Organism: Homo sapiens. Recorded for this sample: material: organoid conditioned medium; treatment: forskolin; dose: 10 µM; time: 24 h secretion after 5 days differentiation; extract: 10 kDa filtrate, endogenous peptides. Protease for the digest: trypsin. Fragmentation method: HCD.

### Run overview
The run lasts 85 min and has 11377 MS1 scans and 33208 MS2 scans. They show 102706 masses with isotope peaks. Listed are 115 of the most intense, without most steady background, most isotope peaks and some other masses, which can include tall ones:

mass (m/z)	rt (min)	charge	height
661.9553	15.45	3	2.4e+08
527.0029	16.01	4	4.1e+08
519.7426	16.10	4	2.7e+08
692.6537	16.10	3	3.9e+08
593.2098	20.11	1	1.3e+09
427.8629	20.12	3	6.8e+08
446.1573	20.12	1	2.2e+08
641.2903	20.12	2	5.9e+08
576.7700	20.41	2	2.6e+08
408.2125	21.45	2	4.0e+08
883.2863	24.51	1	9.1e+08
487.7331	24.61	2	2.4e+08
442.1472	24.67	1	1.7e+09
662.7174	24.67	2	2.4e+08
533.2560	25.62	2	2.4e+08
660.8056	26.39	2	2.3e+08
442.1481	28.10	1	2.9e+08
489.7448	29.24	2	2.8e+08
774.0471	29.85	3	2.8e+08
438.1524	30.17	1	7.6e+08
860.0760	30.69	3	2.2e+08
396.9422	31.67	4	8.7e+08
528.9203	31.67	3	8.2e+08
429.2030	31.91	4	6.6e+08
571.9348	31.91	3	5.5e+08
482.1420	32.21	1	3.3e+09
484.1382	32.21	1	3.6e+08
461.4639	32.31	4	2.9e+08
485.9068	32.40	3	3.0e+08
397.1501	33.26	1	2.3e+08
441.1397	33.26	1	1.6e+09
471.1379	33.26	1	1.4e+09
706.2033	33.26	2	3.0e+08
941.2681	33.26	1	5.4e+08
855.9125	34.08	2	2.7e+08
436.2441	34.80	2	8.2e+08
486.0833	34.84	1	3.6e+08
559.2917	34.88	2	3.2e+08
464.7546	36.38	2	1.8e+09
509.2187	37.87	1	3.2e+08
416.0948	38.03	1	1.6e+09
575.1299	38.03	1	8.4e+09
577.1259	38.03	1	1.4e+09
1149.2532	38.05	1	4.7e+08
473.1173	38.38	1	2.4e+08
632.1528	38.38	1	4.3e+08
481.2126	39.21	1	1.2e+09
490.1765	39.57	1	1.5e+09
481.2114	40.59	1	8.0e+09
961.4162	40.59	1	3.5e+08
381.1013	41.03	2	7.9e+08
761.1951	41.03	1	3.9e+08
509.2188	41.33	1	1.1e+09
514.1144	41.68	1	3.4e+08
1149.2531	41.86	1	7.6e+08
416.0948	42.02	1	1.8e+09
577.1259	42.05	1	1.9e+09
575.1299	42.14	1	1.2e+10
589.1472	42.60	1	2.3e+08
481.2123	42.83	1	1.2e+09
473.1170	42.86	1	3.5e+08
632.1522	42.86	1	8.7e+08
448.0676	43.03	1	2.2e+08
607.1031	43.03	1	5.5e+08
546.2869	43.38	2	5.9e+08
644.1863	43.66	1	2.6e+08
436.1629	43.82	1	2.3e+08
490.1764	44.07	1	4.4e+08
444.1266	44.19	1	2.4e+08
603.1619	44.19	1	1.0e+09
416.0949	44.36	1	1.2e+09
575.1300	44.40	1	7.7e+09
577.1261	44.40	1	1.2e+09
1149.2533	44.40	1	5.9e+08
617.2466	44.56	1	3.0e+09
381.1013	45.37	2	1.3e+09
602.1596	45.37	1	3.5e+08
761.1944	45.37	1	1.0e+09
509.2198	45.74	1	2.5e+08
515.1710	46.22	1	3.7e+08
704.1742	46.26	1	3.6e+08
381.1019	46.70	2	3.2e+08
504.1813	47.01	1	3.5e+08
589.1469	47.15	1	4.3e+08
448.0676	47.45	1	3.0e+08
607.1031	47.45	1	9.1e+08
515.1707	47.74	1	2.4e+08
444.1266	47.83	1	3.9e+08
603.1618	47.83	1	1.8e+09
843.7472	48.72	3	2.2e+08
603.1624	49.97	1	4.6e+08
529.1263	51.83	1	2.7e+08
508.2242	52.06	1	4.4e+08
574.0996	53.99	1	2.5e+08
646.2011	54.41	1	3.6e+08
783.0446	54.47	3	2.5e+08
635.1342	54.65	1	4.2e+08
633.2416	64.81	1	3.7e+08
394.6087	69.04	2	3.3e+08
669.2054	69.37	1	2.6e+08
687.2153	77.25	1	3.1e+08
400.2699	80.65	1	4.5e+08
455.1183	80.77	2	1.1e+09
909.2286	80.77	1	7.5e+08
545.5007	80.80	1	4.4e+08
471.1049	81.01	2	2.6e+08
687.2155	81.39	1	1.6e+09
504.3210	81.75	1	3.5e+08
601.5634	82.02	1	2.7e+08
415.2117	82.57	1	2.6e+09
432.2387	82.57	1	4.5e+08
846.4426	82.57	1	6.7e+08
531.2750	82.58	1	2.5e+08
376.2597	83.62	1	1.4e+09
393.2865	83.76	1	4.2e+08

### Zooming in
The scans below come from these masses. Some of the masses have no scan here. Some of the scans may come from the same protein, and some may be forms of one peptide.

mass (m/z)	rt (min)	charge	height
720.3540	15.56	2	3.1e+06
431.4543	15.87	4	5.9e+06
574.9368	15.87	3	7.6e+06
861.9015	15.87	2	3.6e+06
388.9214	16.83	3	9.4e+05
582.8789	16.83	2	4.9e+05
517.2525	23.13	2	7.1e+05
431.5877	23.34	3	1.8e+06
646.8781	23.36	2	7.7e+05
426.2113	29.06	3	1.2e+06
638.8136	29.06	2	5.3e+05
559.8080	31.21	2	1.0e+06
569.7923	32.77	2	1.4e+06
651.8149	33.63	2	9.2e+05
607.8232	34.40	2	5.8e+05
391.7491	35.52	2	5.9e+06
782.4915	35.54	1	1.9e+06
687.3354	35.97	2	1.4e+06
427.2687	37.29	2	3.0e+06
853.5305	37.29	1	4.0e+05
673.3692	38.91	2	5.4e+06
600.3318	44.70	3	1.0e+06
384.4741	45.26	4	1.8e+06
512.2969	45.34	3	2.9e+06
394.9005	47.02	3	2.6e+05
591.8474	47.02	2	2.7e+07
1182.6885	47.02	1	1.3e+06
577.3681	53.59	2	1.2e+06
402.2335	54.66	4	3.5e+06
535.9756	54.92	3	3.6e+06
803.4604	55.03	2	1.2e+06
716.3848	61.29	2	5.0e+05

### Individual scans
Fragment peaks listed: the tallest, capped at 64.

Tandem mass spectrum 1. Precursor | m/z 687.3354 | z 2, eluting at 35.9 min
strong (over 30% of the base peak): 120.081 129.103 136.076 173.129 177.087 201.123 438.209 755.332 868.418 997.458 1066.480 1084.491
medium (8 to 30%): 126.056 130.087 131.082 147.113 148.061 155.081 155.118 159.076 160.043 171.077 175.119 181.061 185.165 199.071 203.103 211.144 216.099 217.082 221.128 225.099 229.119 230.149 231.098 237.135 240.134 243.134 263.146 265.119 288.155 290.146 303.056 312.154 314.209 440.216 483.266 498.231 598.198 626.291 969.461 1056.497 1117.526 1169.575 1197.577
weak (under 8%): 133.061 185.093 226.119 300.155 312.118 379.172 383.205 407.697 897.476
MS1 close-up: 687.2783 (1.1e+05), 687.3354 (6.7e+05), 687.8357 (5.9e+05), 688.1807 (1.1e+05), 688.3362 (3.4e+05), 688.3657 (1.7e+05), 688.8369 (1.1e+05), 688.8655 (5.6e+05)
Call: RPEDQELESLSA
Probability: 99%
Source protein: Chromogranin-A (CHGA, P10645)
Fragment matches: y2+ at 177.087; b3+ at 383.205; b4+ at 498.231; b5+ at 626.291; b6+ at 755.332; b7+ at 868.418; b8+ at 997.458; b9+ at 1084.491; b10+ at 1197.577; y2-H2O+ at 159.076; b2-NH3+ at 237.135; b9-H2O+ at 1066.480; a8+ at 969.461; a9+ at 1056.497; a10+ at 1169.575; internal SLS at 288.155

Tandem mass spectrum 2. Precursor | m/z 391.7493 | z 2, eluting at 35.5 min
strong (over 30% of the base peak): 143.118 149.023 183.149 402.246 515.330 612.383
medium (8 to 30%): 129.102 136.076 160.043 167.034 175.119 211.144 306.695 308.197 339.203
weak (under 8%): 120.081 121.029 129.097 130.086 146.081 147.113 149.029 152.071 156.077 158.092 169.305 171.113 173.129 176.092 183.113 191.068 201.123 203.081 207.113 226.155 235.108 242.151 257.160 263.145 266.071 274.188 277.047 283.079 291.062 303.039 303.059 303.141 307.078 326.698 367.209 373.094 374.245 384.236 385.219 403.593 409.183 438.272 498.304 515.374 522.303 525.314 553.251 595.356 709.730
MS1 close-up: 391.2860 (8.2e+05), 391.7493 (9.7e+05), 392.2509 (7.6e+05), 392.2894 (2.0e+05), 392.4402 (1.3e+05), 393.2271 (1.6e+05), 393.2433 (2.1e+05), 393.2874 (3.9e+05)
Call: GLPLQVR
Probability: 99%
Source protein: Chromogranin-A (CHGA, P10645) (or a close relative)
Fragment matches: y1+ at 175.119; y2+ at 274.188; y3+ at 402.246; y4+ at 515.330; y5+ at 612.383; y5++ at 306.695; b2+ at 171.113; y1-NH3+ at 158.092; y2-NH3+ at 257.160; y3-H2O+ at 384.236; y3-NH3+ at 385.219; y4-NH3+ at 498.304; y5-NH3+ at 595.356; a2+ at 143.118; internal LP-CO at 183.149; internal LP at 211.144; internal LQ at 242.151; internal PLQ at 339.203; internal PLQV at 438.272

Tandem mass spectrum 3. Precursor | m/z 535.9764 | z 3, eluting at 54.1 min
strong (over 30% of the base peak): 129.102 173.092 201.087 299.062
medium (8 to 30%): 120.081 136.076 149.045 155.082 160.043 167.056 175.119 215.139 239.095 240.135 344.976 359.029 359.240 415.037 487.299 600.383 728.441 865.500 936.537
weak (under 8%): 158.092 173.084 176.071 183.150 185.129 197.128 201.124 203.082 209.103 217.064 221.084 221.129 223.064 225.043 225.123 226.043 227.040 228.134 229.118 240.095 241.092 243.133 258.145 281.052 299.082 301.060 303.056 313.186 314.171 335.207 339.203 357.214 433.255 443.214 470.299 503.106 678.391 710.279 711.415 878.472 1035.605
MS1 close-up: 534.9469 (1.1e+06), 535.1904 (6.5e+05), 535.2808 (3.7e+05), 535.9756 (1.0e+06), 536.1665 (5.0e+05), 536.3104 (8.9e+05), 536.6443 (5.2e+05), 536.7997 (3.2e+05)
Call: AELEKVAHQLQALR
Probability: 99%
Source protein: Chromogranin-A (CHGA, P10645)
Fragment matches: y1+ at 175.119; y3+ at 359.240; y4+ at 487.299; y5+ at 600.383; y6+ at 728.441; y7+ at 865.500; y7++ at 433.255; y8+ at 936.537; y9+ at 1035.605; b2+ at 201.087; b3+ at 314.171; b4+ at 443.214; b8+ at 878.472; y1-NH3+ at 158.092; y6-NH3+ at 711.415; a2+ at 173.092; internal LQA at 313.186; internal EKV-H2O at 339.203; internal EKV at 357.214; internal LEKV at 470.299

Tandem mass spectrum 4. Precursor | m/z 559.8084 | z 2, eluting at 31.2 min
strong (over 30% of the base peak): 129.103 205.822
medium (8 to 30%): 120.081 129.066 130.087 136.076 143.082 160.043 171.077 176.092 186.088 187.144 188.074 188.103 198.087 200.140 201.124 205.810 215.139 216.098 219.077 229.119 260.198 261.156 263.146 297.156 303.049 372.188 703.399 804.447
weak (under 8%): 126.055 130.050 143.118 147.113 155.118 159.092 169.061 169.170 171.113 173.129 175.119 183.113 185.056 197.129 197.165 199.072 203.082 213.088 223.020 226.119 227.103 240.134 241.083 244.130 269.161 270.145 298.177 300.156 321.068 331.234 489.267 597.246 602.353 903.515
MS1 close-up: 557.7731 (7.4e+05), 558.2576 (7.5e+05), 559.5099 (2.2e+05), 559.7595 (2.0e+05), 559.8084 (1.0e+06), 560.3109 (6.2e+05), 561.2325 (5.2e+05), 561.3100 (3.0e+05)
Call: NTVTTLVENK
Probability: 99%
Source protein: Large ribosomal subunit protein eL8 (RPL7A, P62424)
Fragment matches: y1+ at 147.113; y2+ at 261.156; y4+ at 489.267; y5+ at 602.353; y6+ at 703.399; y7+ at 804.447; y8+ at 903.515; b2+ at 216.098; y1-H2O+ at 129.103; y1-NH3+ at 130.087; y2-NH3+ at 244.130; y3-H2O+ at 372.188; b2-H2O+ at 198.087; b2-NH3+ at 199.072; b3-H2O+ at 297.156; a2+ at 188.103

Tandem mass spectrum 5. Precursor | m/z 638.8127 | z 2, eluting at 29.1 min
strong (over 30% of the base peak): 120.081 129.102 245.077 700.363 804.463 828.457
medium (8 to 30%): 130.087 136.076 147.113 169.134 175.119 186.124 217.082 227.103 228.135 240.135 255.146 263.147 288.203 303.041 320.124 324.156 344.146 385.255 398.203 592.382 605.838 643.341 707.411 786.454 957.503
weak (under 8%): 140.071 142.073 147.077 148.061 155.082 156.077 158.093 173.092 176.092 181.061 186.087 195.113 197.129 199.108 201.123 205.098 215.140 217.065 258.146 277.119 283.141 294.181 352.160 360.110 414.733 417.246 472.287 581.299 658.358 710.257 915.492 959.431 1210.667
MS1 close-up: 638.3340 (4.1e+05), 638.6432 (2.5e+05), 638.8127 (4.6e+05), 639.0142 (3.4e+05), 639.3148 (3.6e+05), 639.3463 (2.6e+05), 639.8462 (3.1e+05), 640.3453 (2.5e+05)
Call: DGFEKGPEELR
Probability: 99%
Source protein: Thiosulfate sulfurtransferase (TST, Q16762)
Fragment matches: y1+ at 175.119; y2+ at 288.203; y3+ at 417.246; y5+ at 643.341; y6+ at 700.363; y7+ at 828.457; y7++ at 414.733; y8+ at 957.503; y10++ at 581.299; b3+ at 320.124; y1-NH3+ at 158.093; imm F at 120.081

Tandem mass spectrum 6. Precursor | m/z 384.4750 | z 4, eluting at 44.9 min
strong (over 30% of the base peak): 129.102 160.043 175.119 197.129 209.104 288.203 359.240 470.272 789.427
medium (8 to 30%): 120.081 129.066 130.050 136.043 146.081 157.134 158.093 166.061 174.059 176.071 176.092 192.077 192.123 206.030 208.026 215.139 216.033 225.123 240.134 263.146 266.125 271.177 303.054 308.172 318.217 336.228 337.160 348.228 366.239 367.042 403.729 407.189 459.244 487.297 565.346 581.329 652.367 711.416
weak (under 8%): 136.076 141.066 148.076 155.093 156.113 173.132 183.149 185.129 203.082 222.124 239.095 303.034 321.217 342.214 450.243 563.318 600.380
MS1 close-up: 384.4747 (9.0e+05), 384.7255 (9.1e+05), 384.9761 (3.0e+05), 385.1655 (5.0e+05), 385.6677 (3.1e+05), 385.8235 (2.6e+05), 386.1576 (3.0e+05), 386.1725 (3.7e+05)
Relative to scan 3, the neutral mass is about 71.04 Da lighter. Shared peaks include that scan's y1+, y3+, y4+ and y5+.
Call: ELEKVAHQLQALR
Probability: 90%
Source protein: Chromogranin-A (CHGA, P10645)
Fragment matches: y1+ at 175.119; y2+ at 288.203; y3+ at 359.240; y4+ at 487.297; y5+ at 600.380; y1-NH3+ at 158.093; y2-NH3+ at 271.177; y3-NH3+ at 342.214; y4-NH3+ at 470.272; y6-NH3+ at 711.416; b2-H2O+ at 225.123; b5-H2O+ at 581.329; b6-H2O+ at 652.367; b7-H2O+ at 789.427; b8-H2O++ at 459.244; a2+ at 215.139; internal AL-CO at 157.134; internal AL at 185.129; internal AH at 209.104; internal HQ at 266.125; internal VAH at 308.172; internal AHQ at 337.160; internal AHQL at 450.243

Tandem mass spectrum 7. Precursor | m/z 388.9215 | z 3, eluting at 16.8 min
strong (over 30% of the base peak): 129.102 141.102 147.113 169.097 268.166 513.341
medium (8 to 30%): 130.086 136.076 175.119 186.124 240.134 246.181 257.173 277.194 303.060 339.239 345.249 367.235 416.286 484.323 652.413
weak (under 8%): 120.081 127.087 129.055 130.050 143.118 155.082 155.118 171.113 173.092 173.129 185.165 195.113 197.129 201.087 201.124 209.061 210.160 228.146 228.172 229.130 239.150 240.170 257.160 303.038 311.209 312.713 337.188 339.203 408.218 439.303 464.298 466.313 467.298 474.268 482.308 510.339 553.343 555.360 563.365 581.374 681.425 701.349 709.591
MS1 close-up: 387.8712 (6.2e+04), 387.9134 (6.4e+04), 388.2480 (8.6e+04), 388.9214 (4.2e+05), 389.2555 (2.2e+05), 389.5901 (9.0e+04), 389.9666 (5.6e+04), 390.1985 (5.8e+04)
Call: GKKVAPAPAVVK
Probability: 99%
Source protein: Large ribosomal subunit protein eL8 (RPL7A, P62424)
Fragment matches: y1+ at 147.113; y2+ at 246.181; y3+ at 345.249; y3++ at 173.129; y4+ at 416.286; y5+ at 513.341; y5++ at 257.173; y7+ at 681.425; b2+ at 186.124; b5+ at 484.323; b6+ at 581.374; b7+ at 652.413; y1-H2O+ at 129.102; y1-NH3+ at 130.086; y2-H2O+ at 228.172; b2-NH3+ at 169.097; b5-H2O+ at 466.313; b5-NH3+ at 467.298; b6-H2O+ at 563.365; internal APA at 240.134; internal VAP at 268.166; internal APAP at 337.188; internal VAPA at 339.203; internal PAVV at 367.235

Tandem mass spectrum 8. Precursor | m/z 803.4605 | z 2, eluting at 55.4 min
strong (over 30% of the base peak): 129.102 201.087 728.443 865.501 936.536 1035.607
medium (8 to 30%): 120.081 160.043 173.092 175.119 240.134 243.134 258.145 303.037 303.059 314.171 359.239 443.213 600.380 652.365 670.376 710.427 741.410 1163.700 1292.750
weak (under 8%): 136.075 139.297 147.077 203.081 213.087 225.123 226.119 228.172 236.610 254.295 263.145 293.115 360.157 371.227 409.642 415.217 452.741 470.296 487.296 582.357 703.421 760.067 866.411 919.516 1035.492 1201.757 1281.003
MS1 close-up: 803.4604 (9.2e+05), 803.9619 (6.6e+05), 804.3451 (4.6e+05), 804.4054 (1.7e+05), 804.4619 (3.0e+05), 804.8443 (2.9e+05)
The same neutral mass as scan 3, at another charge. Recurring here: scan 3's y1+, y3+, y4+, y5+, y6+, y7+, y8+ and y9+.
Call: AELEKVAHQLQALR
Probability: 99%
Source protein: Chromogranin-A (CHGA, P10645)
Fragment matches: y1+ at 175.119; y3+ at 359.239; y4+ at 487.296; y5+ at 600.380; y6+ at 728.443; y7+ at 865.501; y8+ at 936.536; y9+ at 1035.607; y10+ at 1163.700; y10++ at 582.357; y11+ at 1292.750; y12++ at 703.421; b2+ at 201.087; b3+ at 314.171; b4+ at 443.213; b6+ at 670.376; b7+ at 741.410; y8-NH3+ at 919.516; b6-H2O+ at 652.365; a2+ at 173.092; a4+ at 415.217; internal EL-H2O at 225.123; internal KV at 228.172; internal EK-H2O at 240.134; internal EL at 243.134; internal EK at 258.145; internal LEK at 371.227; internal LEKV at 470.296

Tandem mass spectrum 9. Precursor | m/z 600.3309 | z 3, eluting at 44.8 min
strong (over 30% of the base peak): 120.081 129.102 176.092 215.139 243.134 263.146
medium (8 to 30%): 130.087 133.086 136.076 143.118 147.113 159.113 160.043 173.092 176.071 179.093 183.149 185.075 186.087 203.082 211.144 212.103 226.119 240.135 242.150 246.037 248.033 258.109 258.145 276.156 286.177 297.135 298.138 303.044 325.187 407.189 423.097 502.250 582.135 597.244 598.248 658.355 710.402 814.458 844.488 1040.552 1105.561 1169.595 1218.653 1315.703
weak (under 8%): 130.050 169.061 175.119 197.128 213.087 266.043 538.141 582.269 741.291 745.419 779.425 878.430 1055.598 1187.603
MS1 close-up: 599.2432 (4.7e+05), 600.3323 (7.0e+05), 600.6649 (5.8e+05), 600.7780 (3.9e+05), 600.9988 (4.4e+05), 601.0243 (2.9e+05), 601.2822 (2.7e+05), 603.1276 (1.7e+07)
Call: LEAGLPLQVRGYPEEK
Probability: 99%
Source protein: Chromogranin-A (CHGA, P10645)
Fragment matches: y1+ at 147.113; y2+ at 276.156; y4+ at 502.250; y7+ at 878.430; y9+ at 1105.561; y10+ at 1218.653; y11+ at 1315.703; y11++ at 658.355; b2+ at 243.134; y1-H2O+ at 129.102; y1-NH3+ at 130.087; y2-H2O+ at 258.145; a2+ at 215.139; a3+ at 286.177; internal AGL at 242.150; internal EAG at 258.109; imm Y at 136.076

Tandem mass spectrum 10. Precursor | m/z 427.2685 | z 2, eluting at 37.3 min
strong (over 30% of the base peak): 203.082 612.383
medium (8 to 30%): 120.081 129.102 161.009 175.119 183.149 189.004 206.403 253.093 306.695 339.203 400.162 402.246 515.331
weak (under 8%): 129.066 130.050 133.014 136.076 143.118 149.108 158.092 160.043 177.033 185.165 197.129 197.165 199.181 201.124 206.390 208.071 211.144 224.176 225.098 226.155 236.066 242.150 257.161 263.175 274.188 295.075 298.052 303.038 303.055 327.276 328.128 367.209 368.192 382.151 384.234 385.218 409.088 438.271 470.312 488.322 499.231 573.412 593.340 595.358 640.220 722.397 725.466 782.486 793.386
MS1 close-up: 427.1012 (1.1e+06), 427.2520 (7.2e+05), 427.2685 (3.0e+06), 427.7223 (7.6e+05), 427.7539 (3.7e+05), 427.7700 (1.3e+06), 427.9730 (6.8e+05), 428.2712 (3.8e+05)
Compared with scan 2, the neutral mass is about 71.04 Da heavier. Shared peaks include scan 2's y1+, y2+, y3+, y4+, y5+ and y5++. Shifted by that mass: scan 2's b2+ to 242.150 (b3+ here).
Call: AGLPLQVR
Probability: 99%
Source protein: Chromogranin-A (CHGA, P10645)
Fragment matches: y1+ at 175.119; y2+ at 274.188; y3+ at 402.246; y4+ at 515.331; y5+ at 612.383; y5++ at 306.695; y6+ at 725.466; y7+ at 782.486; b2+ at 129.066; b3+ at 242.150; b4+ at 339.203; y1-NH3+ at 158.092; y2-NH3+ at 257.161; y3-H2O+ at 384.234; y3-NH3+ at 385.218; y5-NH3+ at 595.358; internal LP-CO at 183.149; internal LP at 211.144; internal PLQV at 438.271

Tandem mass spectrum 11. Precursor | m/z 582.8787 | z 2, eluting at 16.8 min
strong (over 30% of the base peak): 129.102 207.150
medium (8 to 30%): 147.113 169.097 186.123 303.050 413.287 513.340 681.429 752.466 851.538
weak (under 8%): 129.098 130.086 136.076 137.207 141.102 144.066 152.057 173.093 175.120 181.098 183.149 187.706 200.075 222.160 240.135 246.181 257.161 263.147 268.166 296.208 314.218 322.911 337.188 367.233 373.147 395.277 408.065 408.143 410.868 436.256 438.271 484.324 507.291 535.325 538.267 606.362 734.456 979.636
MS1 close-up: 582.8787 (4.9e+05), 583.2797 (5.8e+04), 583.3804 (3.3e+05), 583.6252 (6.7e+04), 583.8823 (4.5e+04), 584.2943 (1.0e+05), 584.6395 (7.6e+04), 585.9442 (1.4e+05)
Same neutral mass as scan 7, in a different charge state and at about the same time. Shared peaks include scan 7's b2+, b5+, y1+, y2+, y5+ and y7+.
Call: GKKVAPAPAVVK
Probability: 99%
Source protein: Large ribosomal subunit protein eL8 (RPL7A, P62424)
Fragment matches: y1+ at 147.113; y2+ at 246.181; y5+ at 513.340; y7+ at 681.429; y8+ at 752.466; y9+ at 851.538; y10+ at 979.636; b2+ at 186.123; b3+ at 314.218; b4+ at 413.287; b5+ at 484.324; y1-H2O+ at 129.102; y1-NH3+ at 130.086; b2-NH3+ at 169.097; b3-H2O+ at 296.208; b4-H2O+ at 395.277; internal APA at 240.135; internal VAP at 268.166; internal APAP at 337.188; internal PAVV at 367.233; internal PAPAV at 436.256; internal PAPAVV at 535.325

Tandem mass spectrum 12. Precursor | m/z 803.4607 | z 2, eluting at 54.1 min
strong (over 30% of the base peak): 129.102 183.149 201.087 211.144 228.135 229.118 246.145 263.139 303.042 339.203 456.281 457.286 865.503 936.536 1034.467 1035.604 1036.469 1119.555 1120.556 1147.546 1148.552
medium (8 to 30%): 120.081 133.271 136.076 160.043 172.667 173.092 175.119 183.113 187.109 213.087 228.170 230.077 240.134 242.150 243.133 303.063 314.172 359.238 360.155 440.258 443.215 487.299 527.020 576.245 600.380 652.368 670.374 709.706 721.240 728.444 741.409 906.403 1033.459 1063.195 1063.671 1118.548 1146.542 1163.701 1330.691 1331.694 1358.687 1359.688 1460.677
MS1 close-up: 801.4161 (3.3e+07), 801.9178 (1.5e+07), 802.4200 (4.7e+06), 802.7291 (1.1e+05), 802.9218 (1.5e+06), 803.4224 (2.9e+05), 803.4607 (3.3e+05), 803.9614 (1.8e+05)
Same precursor as scan 8. The peaks in common include that scan's y3+, y4+, y5+, y6+, y7+, y8+, y9+ and y10+.
Call: AELEKVAHQLQALR
Probability: 99%
Source protein: Chromogranin-A (CHGA, P10645)
Fragment matches: y1+ at 175.119; y3+ at 359.238; y4+ at 487.299; y5+ at 600.380; y6+ at 728.444; y7+ at 865.503; y8+ at 936.536; y9+ at 1035.604; y10+ at 1163.701; b2+ at 201.087; b3+ at 314.172; b4+ at 443.215; b6+ at 670.374; b7+ at 741.409; b6-H2O+ at 652.368; a2+ at 173.092

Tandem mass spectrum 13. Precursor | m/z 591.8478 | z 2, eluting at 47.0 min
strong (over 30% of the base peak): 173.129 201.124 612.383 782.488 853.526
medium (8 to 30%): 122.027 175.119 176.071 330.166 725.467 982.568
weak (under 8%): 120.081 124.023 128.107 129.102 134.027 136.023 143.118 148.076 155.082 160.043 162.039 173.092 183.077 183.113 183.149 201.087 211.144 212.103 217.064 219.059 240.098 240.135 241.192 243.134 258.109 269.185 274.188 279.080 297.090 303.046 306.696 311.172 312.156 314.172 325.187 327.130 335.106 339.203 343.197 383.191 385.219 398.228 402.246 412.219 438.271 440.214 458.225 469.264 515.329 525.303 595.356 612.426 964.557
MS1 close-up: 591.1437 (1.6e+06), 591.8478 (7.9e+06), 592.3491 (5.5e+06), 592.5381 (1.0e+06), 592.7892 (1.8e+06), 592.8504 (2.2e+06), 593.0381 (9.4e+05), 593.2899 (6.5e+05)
Against scan 10, this peptide measures about 329.16 Da heavier. The peaks in common include scan 10's y1+, y2+, y3+, y4+, y5+, y5++, y6+ and y7+. Moved by the same mass: scan 10's b2+ to 458.225 (b5+ here).
Call: SLEAGLPLQVR
Probability: 99%
Source protein: Chromogranin-A (CHGA, P10645)
Fragment matches: y1+ at 175.119; y2+ at 274.188; y3+ at 402.246; y4+ at 515.329; y5+ at 612.383; y5++ at 306.696; y6+ at 725.467; y7+ at 782.488; y8+ at 853.526; y9+ at 982.568; b2+ at 201.124; b3+ at 330.166; b5+ at 458.225; y3-NH3+ at 385.219; y5-NH3+ at 595.356; y9-H2O+ at 964.557; b2-H2O+ at 183.113; b3-H2O+ at 312.156; b4-H2O+ at 383.191; b5-H2O+ at 440.214; a2+ at 173.129; internal EA-CO at 173.092; internal EA-H2O at 183.077; internal LP-CO at 183.149; internal EA at 201.087; internal LP at 211.144; internal EAG-H2O at 240.098; internal LE at 243.134; internal EAG at 258.109; internal LEA at 314.172; internal PLQ at 339.203; internal PLQV at 438.271

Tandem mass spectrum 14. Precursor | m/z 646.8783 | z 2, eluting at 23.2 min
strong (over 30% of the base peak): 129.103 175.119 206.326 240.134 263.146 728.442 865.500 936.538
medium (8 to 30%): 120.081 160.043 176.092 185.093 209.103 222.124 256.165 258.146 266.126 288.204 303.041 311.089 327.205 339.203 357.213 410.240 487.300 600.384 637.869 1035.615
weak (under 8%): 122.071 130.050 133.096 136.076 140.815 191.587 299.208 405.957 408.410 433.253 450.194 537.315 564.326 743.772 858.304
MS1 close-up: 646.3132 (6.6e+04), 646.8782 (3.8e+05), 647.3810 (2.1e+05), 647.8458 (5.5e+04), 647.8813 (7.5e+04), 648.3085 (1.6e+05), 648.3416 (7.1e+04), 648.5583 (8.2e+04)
Relative to scan 6, this peptide measures about 242.13 Da lighter. The peaks in common include scan 6's y1+, y2+, y4+ and y5+.
Call: EKVAHQLQALR
Probability: 99%
Source protein: Chromogranin-A (CHGA, P10645)
Fragment matches: y1+ at 175.119; y2+ at 288.204; y4+ at 487.300; y5+ at 600.384; y6+ at 728.442; y7+ at 865.500; y7++ at 433.253; y8+ at 936.538; y9+ at 1035.615; b2+ at 258.146; b3+ at 357.213; b2-H2O+ at 240.134; b3-H2O+ at 339.203; b4-H2O+ at 410.240; prec-H2O++ at 637.869; internal AH at 209.103; internal HQ at 266.126; internal KVA at 299.208

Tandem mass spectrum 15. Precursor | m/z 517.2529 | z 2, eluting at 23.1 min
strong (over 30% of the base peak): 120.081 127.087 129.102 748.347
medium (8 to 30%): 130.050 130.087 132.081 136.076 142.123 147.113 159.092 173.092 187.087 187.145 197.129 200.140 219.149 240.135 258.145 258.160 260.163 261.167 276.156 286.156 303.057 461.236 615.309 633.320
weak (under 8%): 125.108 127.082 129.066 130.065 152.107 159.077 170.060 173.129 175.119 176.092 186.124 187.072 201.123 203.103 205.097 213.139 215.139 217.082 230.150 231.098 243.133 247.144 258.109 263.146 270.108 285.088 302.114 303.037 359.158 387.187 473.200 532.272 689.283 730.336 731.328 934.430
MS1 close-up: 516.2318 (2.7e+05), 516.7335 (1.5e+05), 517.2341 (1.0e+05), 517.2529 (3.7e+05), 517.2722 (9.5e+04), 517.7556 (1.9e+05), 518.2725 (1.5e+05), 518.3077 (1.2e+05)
Call: VWDTAGQEK
Probability: 99%
Source protein: GTP-binding nuclear protein Ran (RAN, P62826)
Fragment matches: y1+ at 147.113; y2+ at 276.156; y4+ at 461.236; y5+ at 532.272; y6+ at 633.320; y7+ at 748.347; y8+ at 934.430; b2+ at 286.156; y1-H2O+ at 129.102; y1-NH3+ at 130.087; y2-H2O+ at 258.145; y3-NH3+ at 387.187; y6-H2O+ at 615.309; y7-H2O+ at 730.336; y7-NH3+ at 731.328; a2+ at 258.160; imm W at 159.092

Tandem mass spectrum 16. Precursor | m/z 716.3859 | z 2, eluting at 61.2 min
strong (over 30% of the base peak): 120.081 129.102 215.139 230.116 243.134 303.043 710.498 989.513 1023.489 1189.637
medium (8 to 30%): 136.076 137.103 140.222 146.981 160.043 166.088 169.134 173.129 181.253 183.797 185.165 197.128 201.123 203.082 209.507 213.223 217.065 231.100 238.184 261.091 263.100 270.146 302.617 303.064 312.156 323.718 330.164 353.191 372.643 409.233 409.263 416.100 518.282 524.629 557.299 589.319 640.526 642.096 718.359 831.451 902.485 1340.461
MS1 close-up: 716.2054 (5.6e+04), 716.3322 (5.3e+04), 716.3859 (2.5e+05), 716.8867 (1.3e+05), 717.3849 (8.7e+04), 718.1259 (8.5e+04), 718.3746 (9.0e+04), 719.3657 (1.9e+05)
Call: LESLSAIEAELEK
Probability: 99%
Source protein: Chromogranin-A (CHGA, P10645)
Fragment matches: y4+ at 518.282; y5+ at 589.319; y6+ at 718.359; y7+ at 831.451; y8+ at 902.485; y9+ at 989.513; y11+ at 1189.637; b2+ at 243.134; b3+ at 330.164; y1-H2O+ at 129.102; b3-H2O+ at 312.156; a2+ at 215.139

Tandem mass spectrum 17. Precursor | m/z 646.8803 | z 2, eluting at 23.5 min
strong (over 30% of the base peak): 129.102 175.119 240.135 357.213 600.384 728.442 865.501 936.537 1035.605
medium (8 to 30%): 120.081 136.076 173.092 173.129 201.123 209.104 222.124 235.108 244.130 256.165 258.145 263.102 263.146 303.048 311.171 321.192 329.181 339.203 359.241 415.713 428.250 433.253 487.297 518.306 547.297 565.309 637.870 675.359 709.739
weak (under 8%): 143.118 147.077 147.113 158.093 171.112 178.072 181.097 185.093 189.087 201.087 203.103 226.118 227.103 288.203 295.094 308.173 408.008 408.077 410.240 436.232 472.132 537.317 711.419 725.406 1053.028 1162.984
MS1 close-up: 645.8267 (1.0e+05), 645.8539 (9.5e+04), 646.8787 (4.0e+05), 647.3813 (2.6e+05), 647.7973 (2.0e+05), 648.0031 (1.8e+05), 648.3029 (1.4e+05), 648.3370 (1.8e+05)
The same precursor as scan 14 and at about the same time. The peaks in common include scan 14's y2+, y4+, y5+, y6+, y7+, y7++, y8+ and y9+.
Call: EKVAHQLQALR
Probability: 99%
Source protein: Chromogranin-A (CHGA, P10645)
Fragment matches: y1+ at 175.119; y2+ at 288.203; y3+ at 359.241; y4+ at 487.297; y5+ at 600.384; y6+ at 728.442; y7+ at 865.501; y7++ at 433.253; y8+ at 936.537; y9+ at 1035.605; y9++ at 518.306; b2+ at 258.145; b3+ at 357.213; b4+ at 428.250; b5+ at 565.309; y1-NH3+ at 158.093; y6-NH3+ at 711.419; b2-H2O+ at 240.135; b3-H2O+ at 339.203; b4-H2O+ at 410.240; b5-H2O+ at 547.297; b6-H2O+ at 675.359; a5+ at 537.317; prec-H2O++ at 637.870; internal VA-CO at 143.118; internal VA at 171.112; internal AH at 209.104; internal VAH at 308.173; internal VAHQ at 436.232

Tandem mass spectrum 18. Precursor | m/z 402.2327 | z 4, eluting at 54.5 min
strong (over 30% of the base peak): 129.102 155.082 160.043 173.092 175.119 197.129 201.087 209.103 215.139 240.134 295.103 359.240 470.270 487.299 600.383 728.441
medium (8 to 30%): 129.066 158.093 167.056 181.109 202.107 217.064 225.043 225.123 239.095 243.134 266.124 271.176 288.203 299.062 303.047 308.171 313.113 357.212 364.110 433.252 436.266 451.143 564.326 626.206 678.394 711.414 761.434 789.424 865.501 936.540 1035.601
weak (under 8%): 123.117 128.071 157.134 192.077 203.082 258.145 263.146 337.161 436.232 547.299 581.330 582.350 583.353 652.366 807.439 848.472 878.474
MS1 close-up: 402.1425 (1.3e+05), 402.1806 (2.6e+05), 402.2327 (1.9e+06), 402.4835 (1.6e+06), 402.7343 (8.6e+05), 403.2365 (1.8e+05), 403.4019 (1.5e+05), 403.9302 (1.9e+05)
Same neutral mass as scan 8, in a different charge state. The peaks in common include scan 8's y3+, y4+, y5+, y6+, y7+, y8+, y9+ and y10++.
Call: AELEKVAHQLQALR
Probability: 99%
Source protein: Chromogranin-A (CHGA, P10645)
Fragment matches: y1+ at 175.119; y2+ at 288.203; y3+ at 359.240; y4+ at 487.299; y5+ at 600.383; y6+ at 728.441; y7+ at 865.501; y7++ at 433.252; y8+ at 936.540; y9+ at 1035.601; y10++ at 582.350; b2+ at 201.087; b8+ at 878.474; y1-NH3+ at 158.093; y2-NH3+ at 271.176; y4-NH3+ at 470.270; y5-NH3+ at 583.353; y6-NH3+ at 711.414; y7-NH3+ at 848.472; b6-H2O+ at 652.366; a2+ at 173.092; internal AH-CO at 181.109; internal AH at 209.103; internal EL-CO at 215.139; internal EL-H2O at 225.123; internal EK-H2O at 240.134; internal EL at 243.134; internal EK at 258.145; internal HQ at 266.124; internal VAH at 308.171; internal AHQ at 337.161; internal EKV at 357.212; internal VAHQ at 436.232; internal KVAH at 436.266

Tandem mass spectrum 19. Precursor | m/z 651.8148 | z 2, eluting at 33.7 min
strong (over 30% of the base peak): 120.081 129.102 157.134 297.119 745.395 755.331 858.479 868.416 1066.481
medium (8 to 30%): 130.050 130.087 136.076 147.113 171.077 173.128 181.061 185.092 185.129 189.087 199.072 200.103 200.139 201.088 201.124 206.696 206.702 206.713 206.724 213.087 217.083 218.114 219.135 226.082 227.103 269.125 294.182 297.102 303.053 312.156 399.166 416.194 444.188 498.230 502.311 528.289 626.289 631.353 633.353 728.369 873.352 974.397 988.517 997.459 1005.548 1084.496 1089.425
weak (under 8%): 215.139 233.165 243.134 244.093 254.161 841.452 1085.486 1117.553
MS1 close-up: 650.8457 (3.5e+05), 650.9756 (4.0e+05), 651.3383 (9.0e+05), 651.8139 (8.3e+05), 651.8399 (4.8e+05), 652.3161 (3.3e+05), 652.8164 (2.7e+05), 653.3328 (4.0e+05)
Compared with scan 1, the neutral mass is about 71.04 Da lighter. The peaks in common include that scan's b4+, b5+, b6+, b7+, b8+ and b9+.
Call: RPEDQELESLS
Probability: 99%
Source protein: Chromogranin-A (CHGA, P10645)
Fragment matches: y2+ at 219.135; b2+ at 254.161; b4+ at 498.230; b5+ at 626.289; b6+ at 755.331; b7+ at 868.416; b8+ at 997.459; b9+ at 1084.496; y2-H2O+ at 201.124; b9-H2O+ at 1066.481

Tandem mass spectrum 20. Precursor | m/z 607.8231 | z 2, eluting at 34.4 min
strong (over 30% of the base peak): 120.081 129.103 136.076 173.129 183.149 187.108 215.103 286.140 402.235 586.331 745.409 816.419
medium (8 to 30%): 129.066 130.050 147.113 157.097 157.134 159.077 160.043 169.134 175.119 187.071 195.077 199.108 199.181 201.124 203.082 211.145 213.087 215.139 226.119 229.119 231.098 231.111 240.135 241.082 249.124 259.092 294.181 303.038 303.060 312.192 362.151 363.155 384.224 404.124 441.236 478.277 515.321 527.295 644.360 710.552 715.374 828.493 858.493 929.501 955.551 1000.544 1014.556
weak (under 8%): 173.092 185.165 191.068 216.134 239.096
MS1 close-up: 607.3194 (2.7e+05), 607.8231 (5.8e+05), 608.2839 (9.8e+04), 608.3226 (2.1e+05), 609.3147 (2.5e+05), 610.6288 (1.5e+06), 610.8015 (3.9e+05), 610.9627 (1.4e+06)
Call: DVALTEPNSLR
Probability: 99%
Source protein: Procollagen-lysine,2-oxoglutarate 5-dioxygenase 1 (PLOD1, Q02809)
Fragment matches: y1+ at 175.119; y5+ at 586.331; y6+ at 715.374; y7+ at 816.419; y8+ at 929.501; y9+ at 1000.544; b2+ at 215.103; b3+ at 286.140; a2+ at 187.108

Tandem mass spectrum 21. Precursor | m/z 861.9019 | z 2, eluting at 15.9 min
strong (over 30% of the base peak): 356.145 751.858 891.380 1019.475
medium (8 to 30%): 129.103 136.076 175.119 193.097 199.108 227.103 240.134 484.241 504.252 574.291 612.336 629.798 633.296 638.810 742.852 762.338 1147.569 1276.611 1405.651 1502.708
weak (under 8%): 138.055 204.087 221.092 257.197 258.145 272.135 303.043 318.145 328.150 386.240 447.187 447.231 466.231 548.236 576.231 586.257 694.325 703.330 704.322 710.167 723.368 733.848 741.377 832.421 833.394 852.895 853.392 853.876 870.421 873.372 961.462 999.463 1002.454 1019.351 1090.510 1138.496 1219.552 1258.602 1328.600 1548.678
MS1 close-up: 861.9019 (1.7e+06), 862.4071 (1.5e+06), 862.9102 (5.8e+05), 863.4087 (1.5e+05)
Call: GYPEEKKEEEGSANR
Probability: 99%
Source protein: Chromogranin-A (CHGA, P10645)
Fragment matches: y1+ at 175.119; y4+ at 447.231; y5+ at 504.252; y6+ at 633.296; y7+ at 762.338; y8+ at 891.380; y9+ at 1019.475; y10+ at 1147.569; y10++ at 574.291; y11+ at 1276.611; y11++ at 638.810; y12+ at 1405.651; y12++ at 703.330; y13+ at 1502.708; y13++ at 751.858; y14++ at 833.394; b2+ at 221.092; b3+ at 318.145; b4+ at 447.187; b5+ at 576.231; b6+ at 704.322; b7+ at 832.421; b8+ at 961.462; b9+ at 1090.510; b10+ at 1219.552; b14+ at 1548.678; y2-NH3+ at 272.135; y8-H2O+ at 873.372; y9-NH3+ at 1002.454; y11-H2O+ at 1258.602; y12-H2O++ at 694.325; y13-H2O++ at 742.852; a2+ at 193.097; a5+ at 548.236; prec-H2O++ at 852.895; prec-NH3++ at 853.392; internal PE-CO at 199.108; internal PE at 227.103; internal EK-H2O at 240.134; internal KK at 257.197; internal EK at 258.145; internal PEE at 356.145; internal EKK at 386.240; internal PEEK at 484.241; internal PEEKK at 612.336; internal PEEKKE at 741.377; imm Y at 136.076

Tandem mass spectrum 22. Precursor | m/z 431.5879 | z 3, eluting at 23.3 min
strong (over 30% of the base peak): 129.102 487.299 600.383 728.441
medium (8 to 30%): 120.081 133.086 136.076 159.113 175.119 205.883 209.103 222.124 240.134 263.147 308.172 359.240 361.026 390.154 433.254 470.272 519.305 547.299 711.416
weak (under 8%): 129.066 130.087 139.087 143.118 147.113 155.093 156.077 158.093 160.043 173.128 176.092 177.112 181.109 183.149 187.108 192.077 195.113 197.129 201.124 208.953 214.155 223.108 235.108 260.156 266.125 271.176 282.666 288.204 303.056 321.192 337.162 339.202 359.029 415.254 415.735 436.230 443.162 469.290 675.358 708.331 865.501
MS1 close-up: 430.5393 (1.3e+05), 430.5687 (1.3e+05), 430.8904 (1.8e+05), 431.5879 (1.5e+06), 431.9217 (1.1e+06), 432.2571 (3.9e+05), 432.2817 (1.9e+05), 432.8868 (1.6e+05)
Same neutral mass as scan 14, at another charge and at about the same time. Recurring here: scan 14's y1+, y2+, y4+, y5+, y6+, y7+ and y7++.
Call: EKVAHQLQALR
Probability: 99%
Source protein: Chromogranin-A (CHGA, P10645)
Fragment matches: y1+ at 175.119; y2+ at 288.204; y3+ at 359.240; y4+ at 487.299; y5+ at 600.383; y6+ at 728.441; y7+ at 865.501; y7++ at 433.254; y1-NH3+ at 158.093; y2-NH3+ at 271.176; y4-H2O+ at 469.290; y4-NH3+ at 470.272; y6-NH3+ at 711.416; b2-H2O+ at 240.134; b3-H2O+ at 339.202; b5-H2O+ at 547.299; b6-H2O+ at 675.358; internal VAH at 308.172; internal AHQ at 337.162; internal VAHQ at 436.230

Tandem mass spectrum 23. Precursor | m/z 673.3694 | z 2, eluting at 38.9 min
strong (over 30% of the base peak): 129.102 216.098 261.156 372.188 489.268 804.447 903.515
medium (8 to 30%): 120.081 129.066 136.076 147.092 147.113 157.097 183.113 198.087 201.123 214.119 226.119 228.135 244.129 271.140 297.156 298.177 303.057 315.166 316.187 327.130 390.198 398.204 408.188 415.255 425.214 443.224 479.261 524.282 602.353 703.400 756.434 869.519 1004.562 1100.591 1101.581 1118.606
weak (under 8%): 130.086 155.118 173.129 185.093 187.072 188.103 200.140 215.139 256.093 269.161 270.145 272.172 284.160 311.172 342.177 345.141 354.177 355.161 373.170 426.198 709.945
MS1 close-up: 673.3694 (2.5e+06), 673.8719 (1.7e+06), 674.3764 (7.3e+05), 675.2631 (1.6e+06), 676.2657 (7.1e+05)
Compared with scan 4, the neutral mass is about 227.12 Da heavier. The peaks in common include that scan's y1+, y2+, y4+, y5+, y6+, y7+ and y8+. Moved by the same mass: that scan's b2+ to 443.224 (b5+ here).
Call: AGVNTVTTLVENK
Probability: 99%
Source protein: Large ribosomal subunit protein eL8 (RPL7A, P62424)
Fragment matches: y1+ at 147.113; y2+ at 261.156; y3+ at 390.198; y4+ at 489.268; y5+ at 602.353; y6+ at 703.400; y7+ at 804.447; y8+ at 903.515; y9+ at 1004.562; y10+ at 1118.606; b2+ at 129.066; b3+ at 228.135; b4+ at 342.177; b5+ at 443.224; y1-H2O+ at 129.102; y1-NH3+ at 130.086; y2-NH3+ at 244.129; y3-H2O+ at 372.188; y3-NH3+ at 373.170; y10-H2O+ at 1100.591; y10-NH3+ at 1101.581; b5-H2O+ at 425.214; b5-NH3+ at 426.198; b6-H2O+ at 524.282; a3+ at 200.140; internal GV at 157.097; internal TV-CO at 173.129; internal TV-H2O at 183.113; internal NT-CO at 188.103; internal NT-H2O at 198.087; internal TV at 201.123; internal VN at 214.119; internal TL at 215.139; internal NT at 216.098; internal GVN at 271.140; internal VNT-H2O at 297.156; internal TTL-H2O at 298.177; internal VNT at 315.166; internal TTL at 316.187; internal VTTL at 415.255

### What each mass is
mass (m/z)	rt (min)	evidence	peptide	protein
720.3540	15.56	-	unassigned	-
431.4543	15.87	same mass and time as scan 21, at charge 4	GYPEEKKEEEGSANR	CHGA
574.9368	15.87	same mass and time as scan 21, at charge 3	GYPEEKKEEEGSANR	CHGA
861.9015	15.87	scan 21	GYPEEKKEEEGSANR	CHGA
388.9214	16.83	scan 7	GKKVAPAPAVVK	RPL7A
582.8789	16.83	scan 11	GKKVAPAPAVVK	RPL7A
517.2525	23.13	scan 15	VWDTAGQEK	RAN
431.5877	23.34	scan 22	EKVAHQLQALR	CHGA
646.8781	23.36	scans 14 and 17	EKVAHQLQALR	CHGA
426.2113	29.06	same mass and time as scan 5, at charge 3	DGFEKGPEELR	TST
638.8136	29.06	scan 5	DGFEKGPEELR	TST
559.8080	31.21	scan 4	NTVTTLVENK	RPL7A
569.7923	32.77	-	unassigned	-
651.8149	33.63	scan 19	RPEDQELESLS	CHGA
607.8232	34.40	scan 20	DVALTEPNSLR	PLOD1
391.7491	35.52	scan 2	GLPLQVR	CHGA (or a close relative)
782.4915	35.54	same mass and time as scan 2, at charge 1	GLPLQVR	CHGA (or a close relative)
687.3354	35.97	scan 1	RPEDQELESLSA	CHGA
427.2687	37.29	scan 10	AGLPLQVR	CHGA
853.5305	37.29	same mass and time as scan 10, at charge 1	AGLPLQVR	CHGA
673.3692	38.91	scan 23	AGVNTVTTLVENK	RPL7A
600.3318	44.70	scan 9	LEAGLPLQVRGYPEEK	CHGA
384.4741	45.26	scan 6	ELEKVAHQLQALR	CHGA
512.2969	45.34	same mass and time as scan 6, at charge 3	ELEKVAHQLQALR	CHGA
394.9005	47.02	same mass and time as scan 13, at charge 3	SLEAGLPLQVR	CHGA
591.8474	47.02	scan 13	SLEAGLPLQVR	CHGA
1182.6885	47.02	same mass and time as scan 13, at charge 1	SLEAGLPLQVR	CHGA
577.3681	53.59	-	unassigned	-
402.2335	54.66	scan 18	AELEKVAHQLQALR	CHGA
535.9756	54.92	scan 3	AELEKVAHQLQALR	CHGA
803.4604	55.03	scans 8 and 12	AELEKVAHQLQALR	CHGA
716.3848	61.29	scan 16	LESLSAIEAELEK	CHGA

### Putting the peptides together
- Scans 1, 2, 3, 6, 8, 9, 10, 12, 13, 14, 16, 17, 18, 19, 21 and 22: 11 peptides of Chromogranin-A (CHGA, P10645). These scans cover residues 402-455 of its 457 residues. 1 of the peptides could also come from a close relative.
- Scans 4, 7, 11 and 23: 3 peptides of Large ribosomal subunit protein eL8 (RPL7A, P62424). These scans cover residues 9-20 and 138-150 of its 266 residues.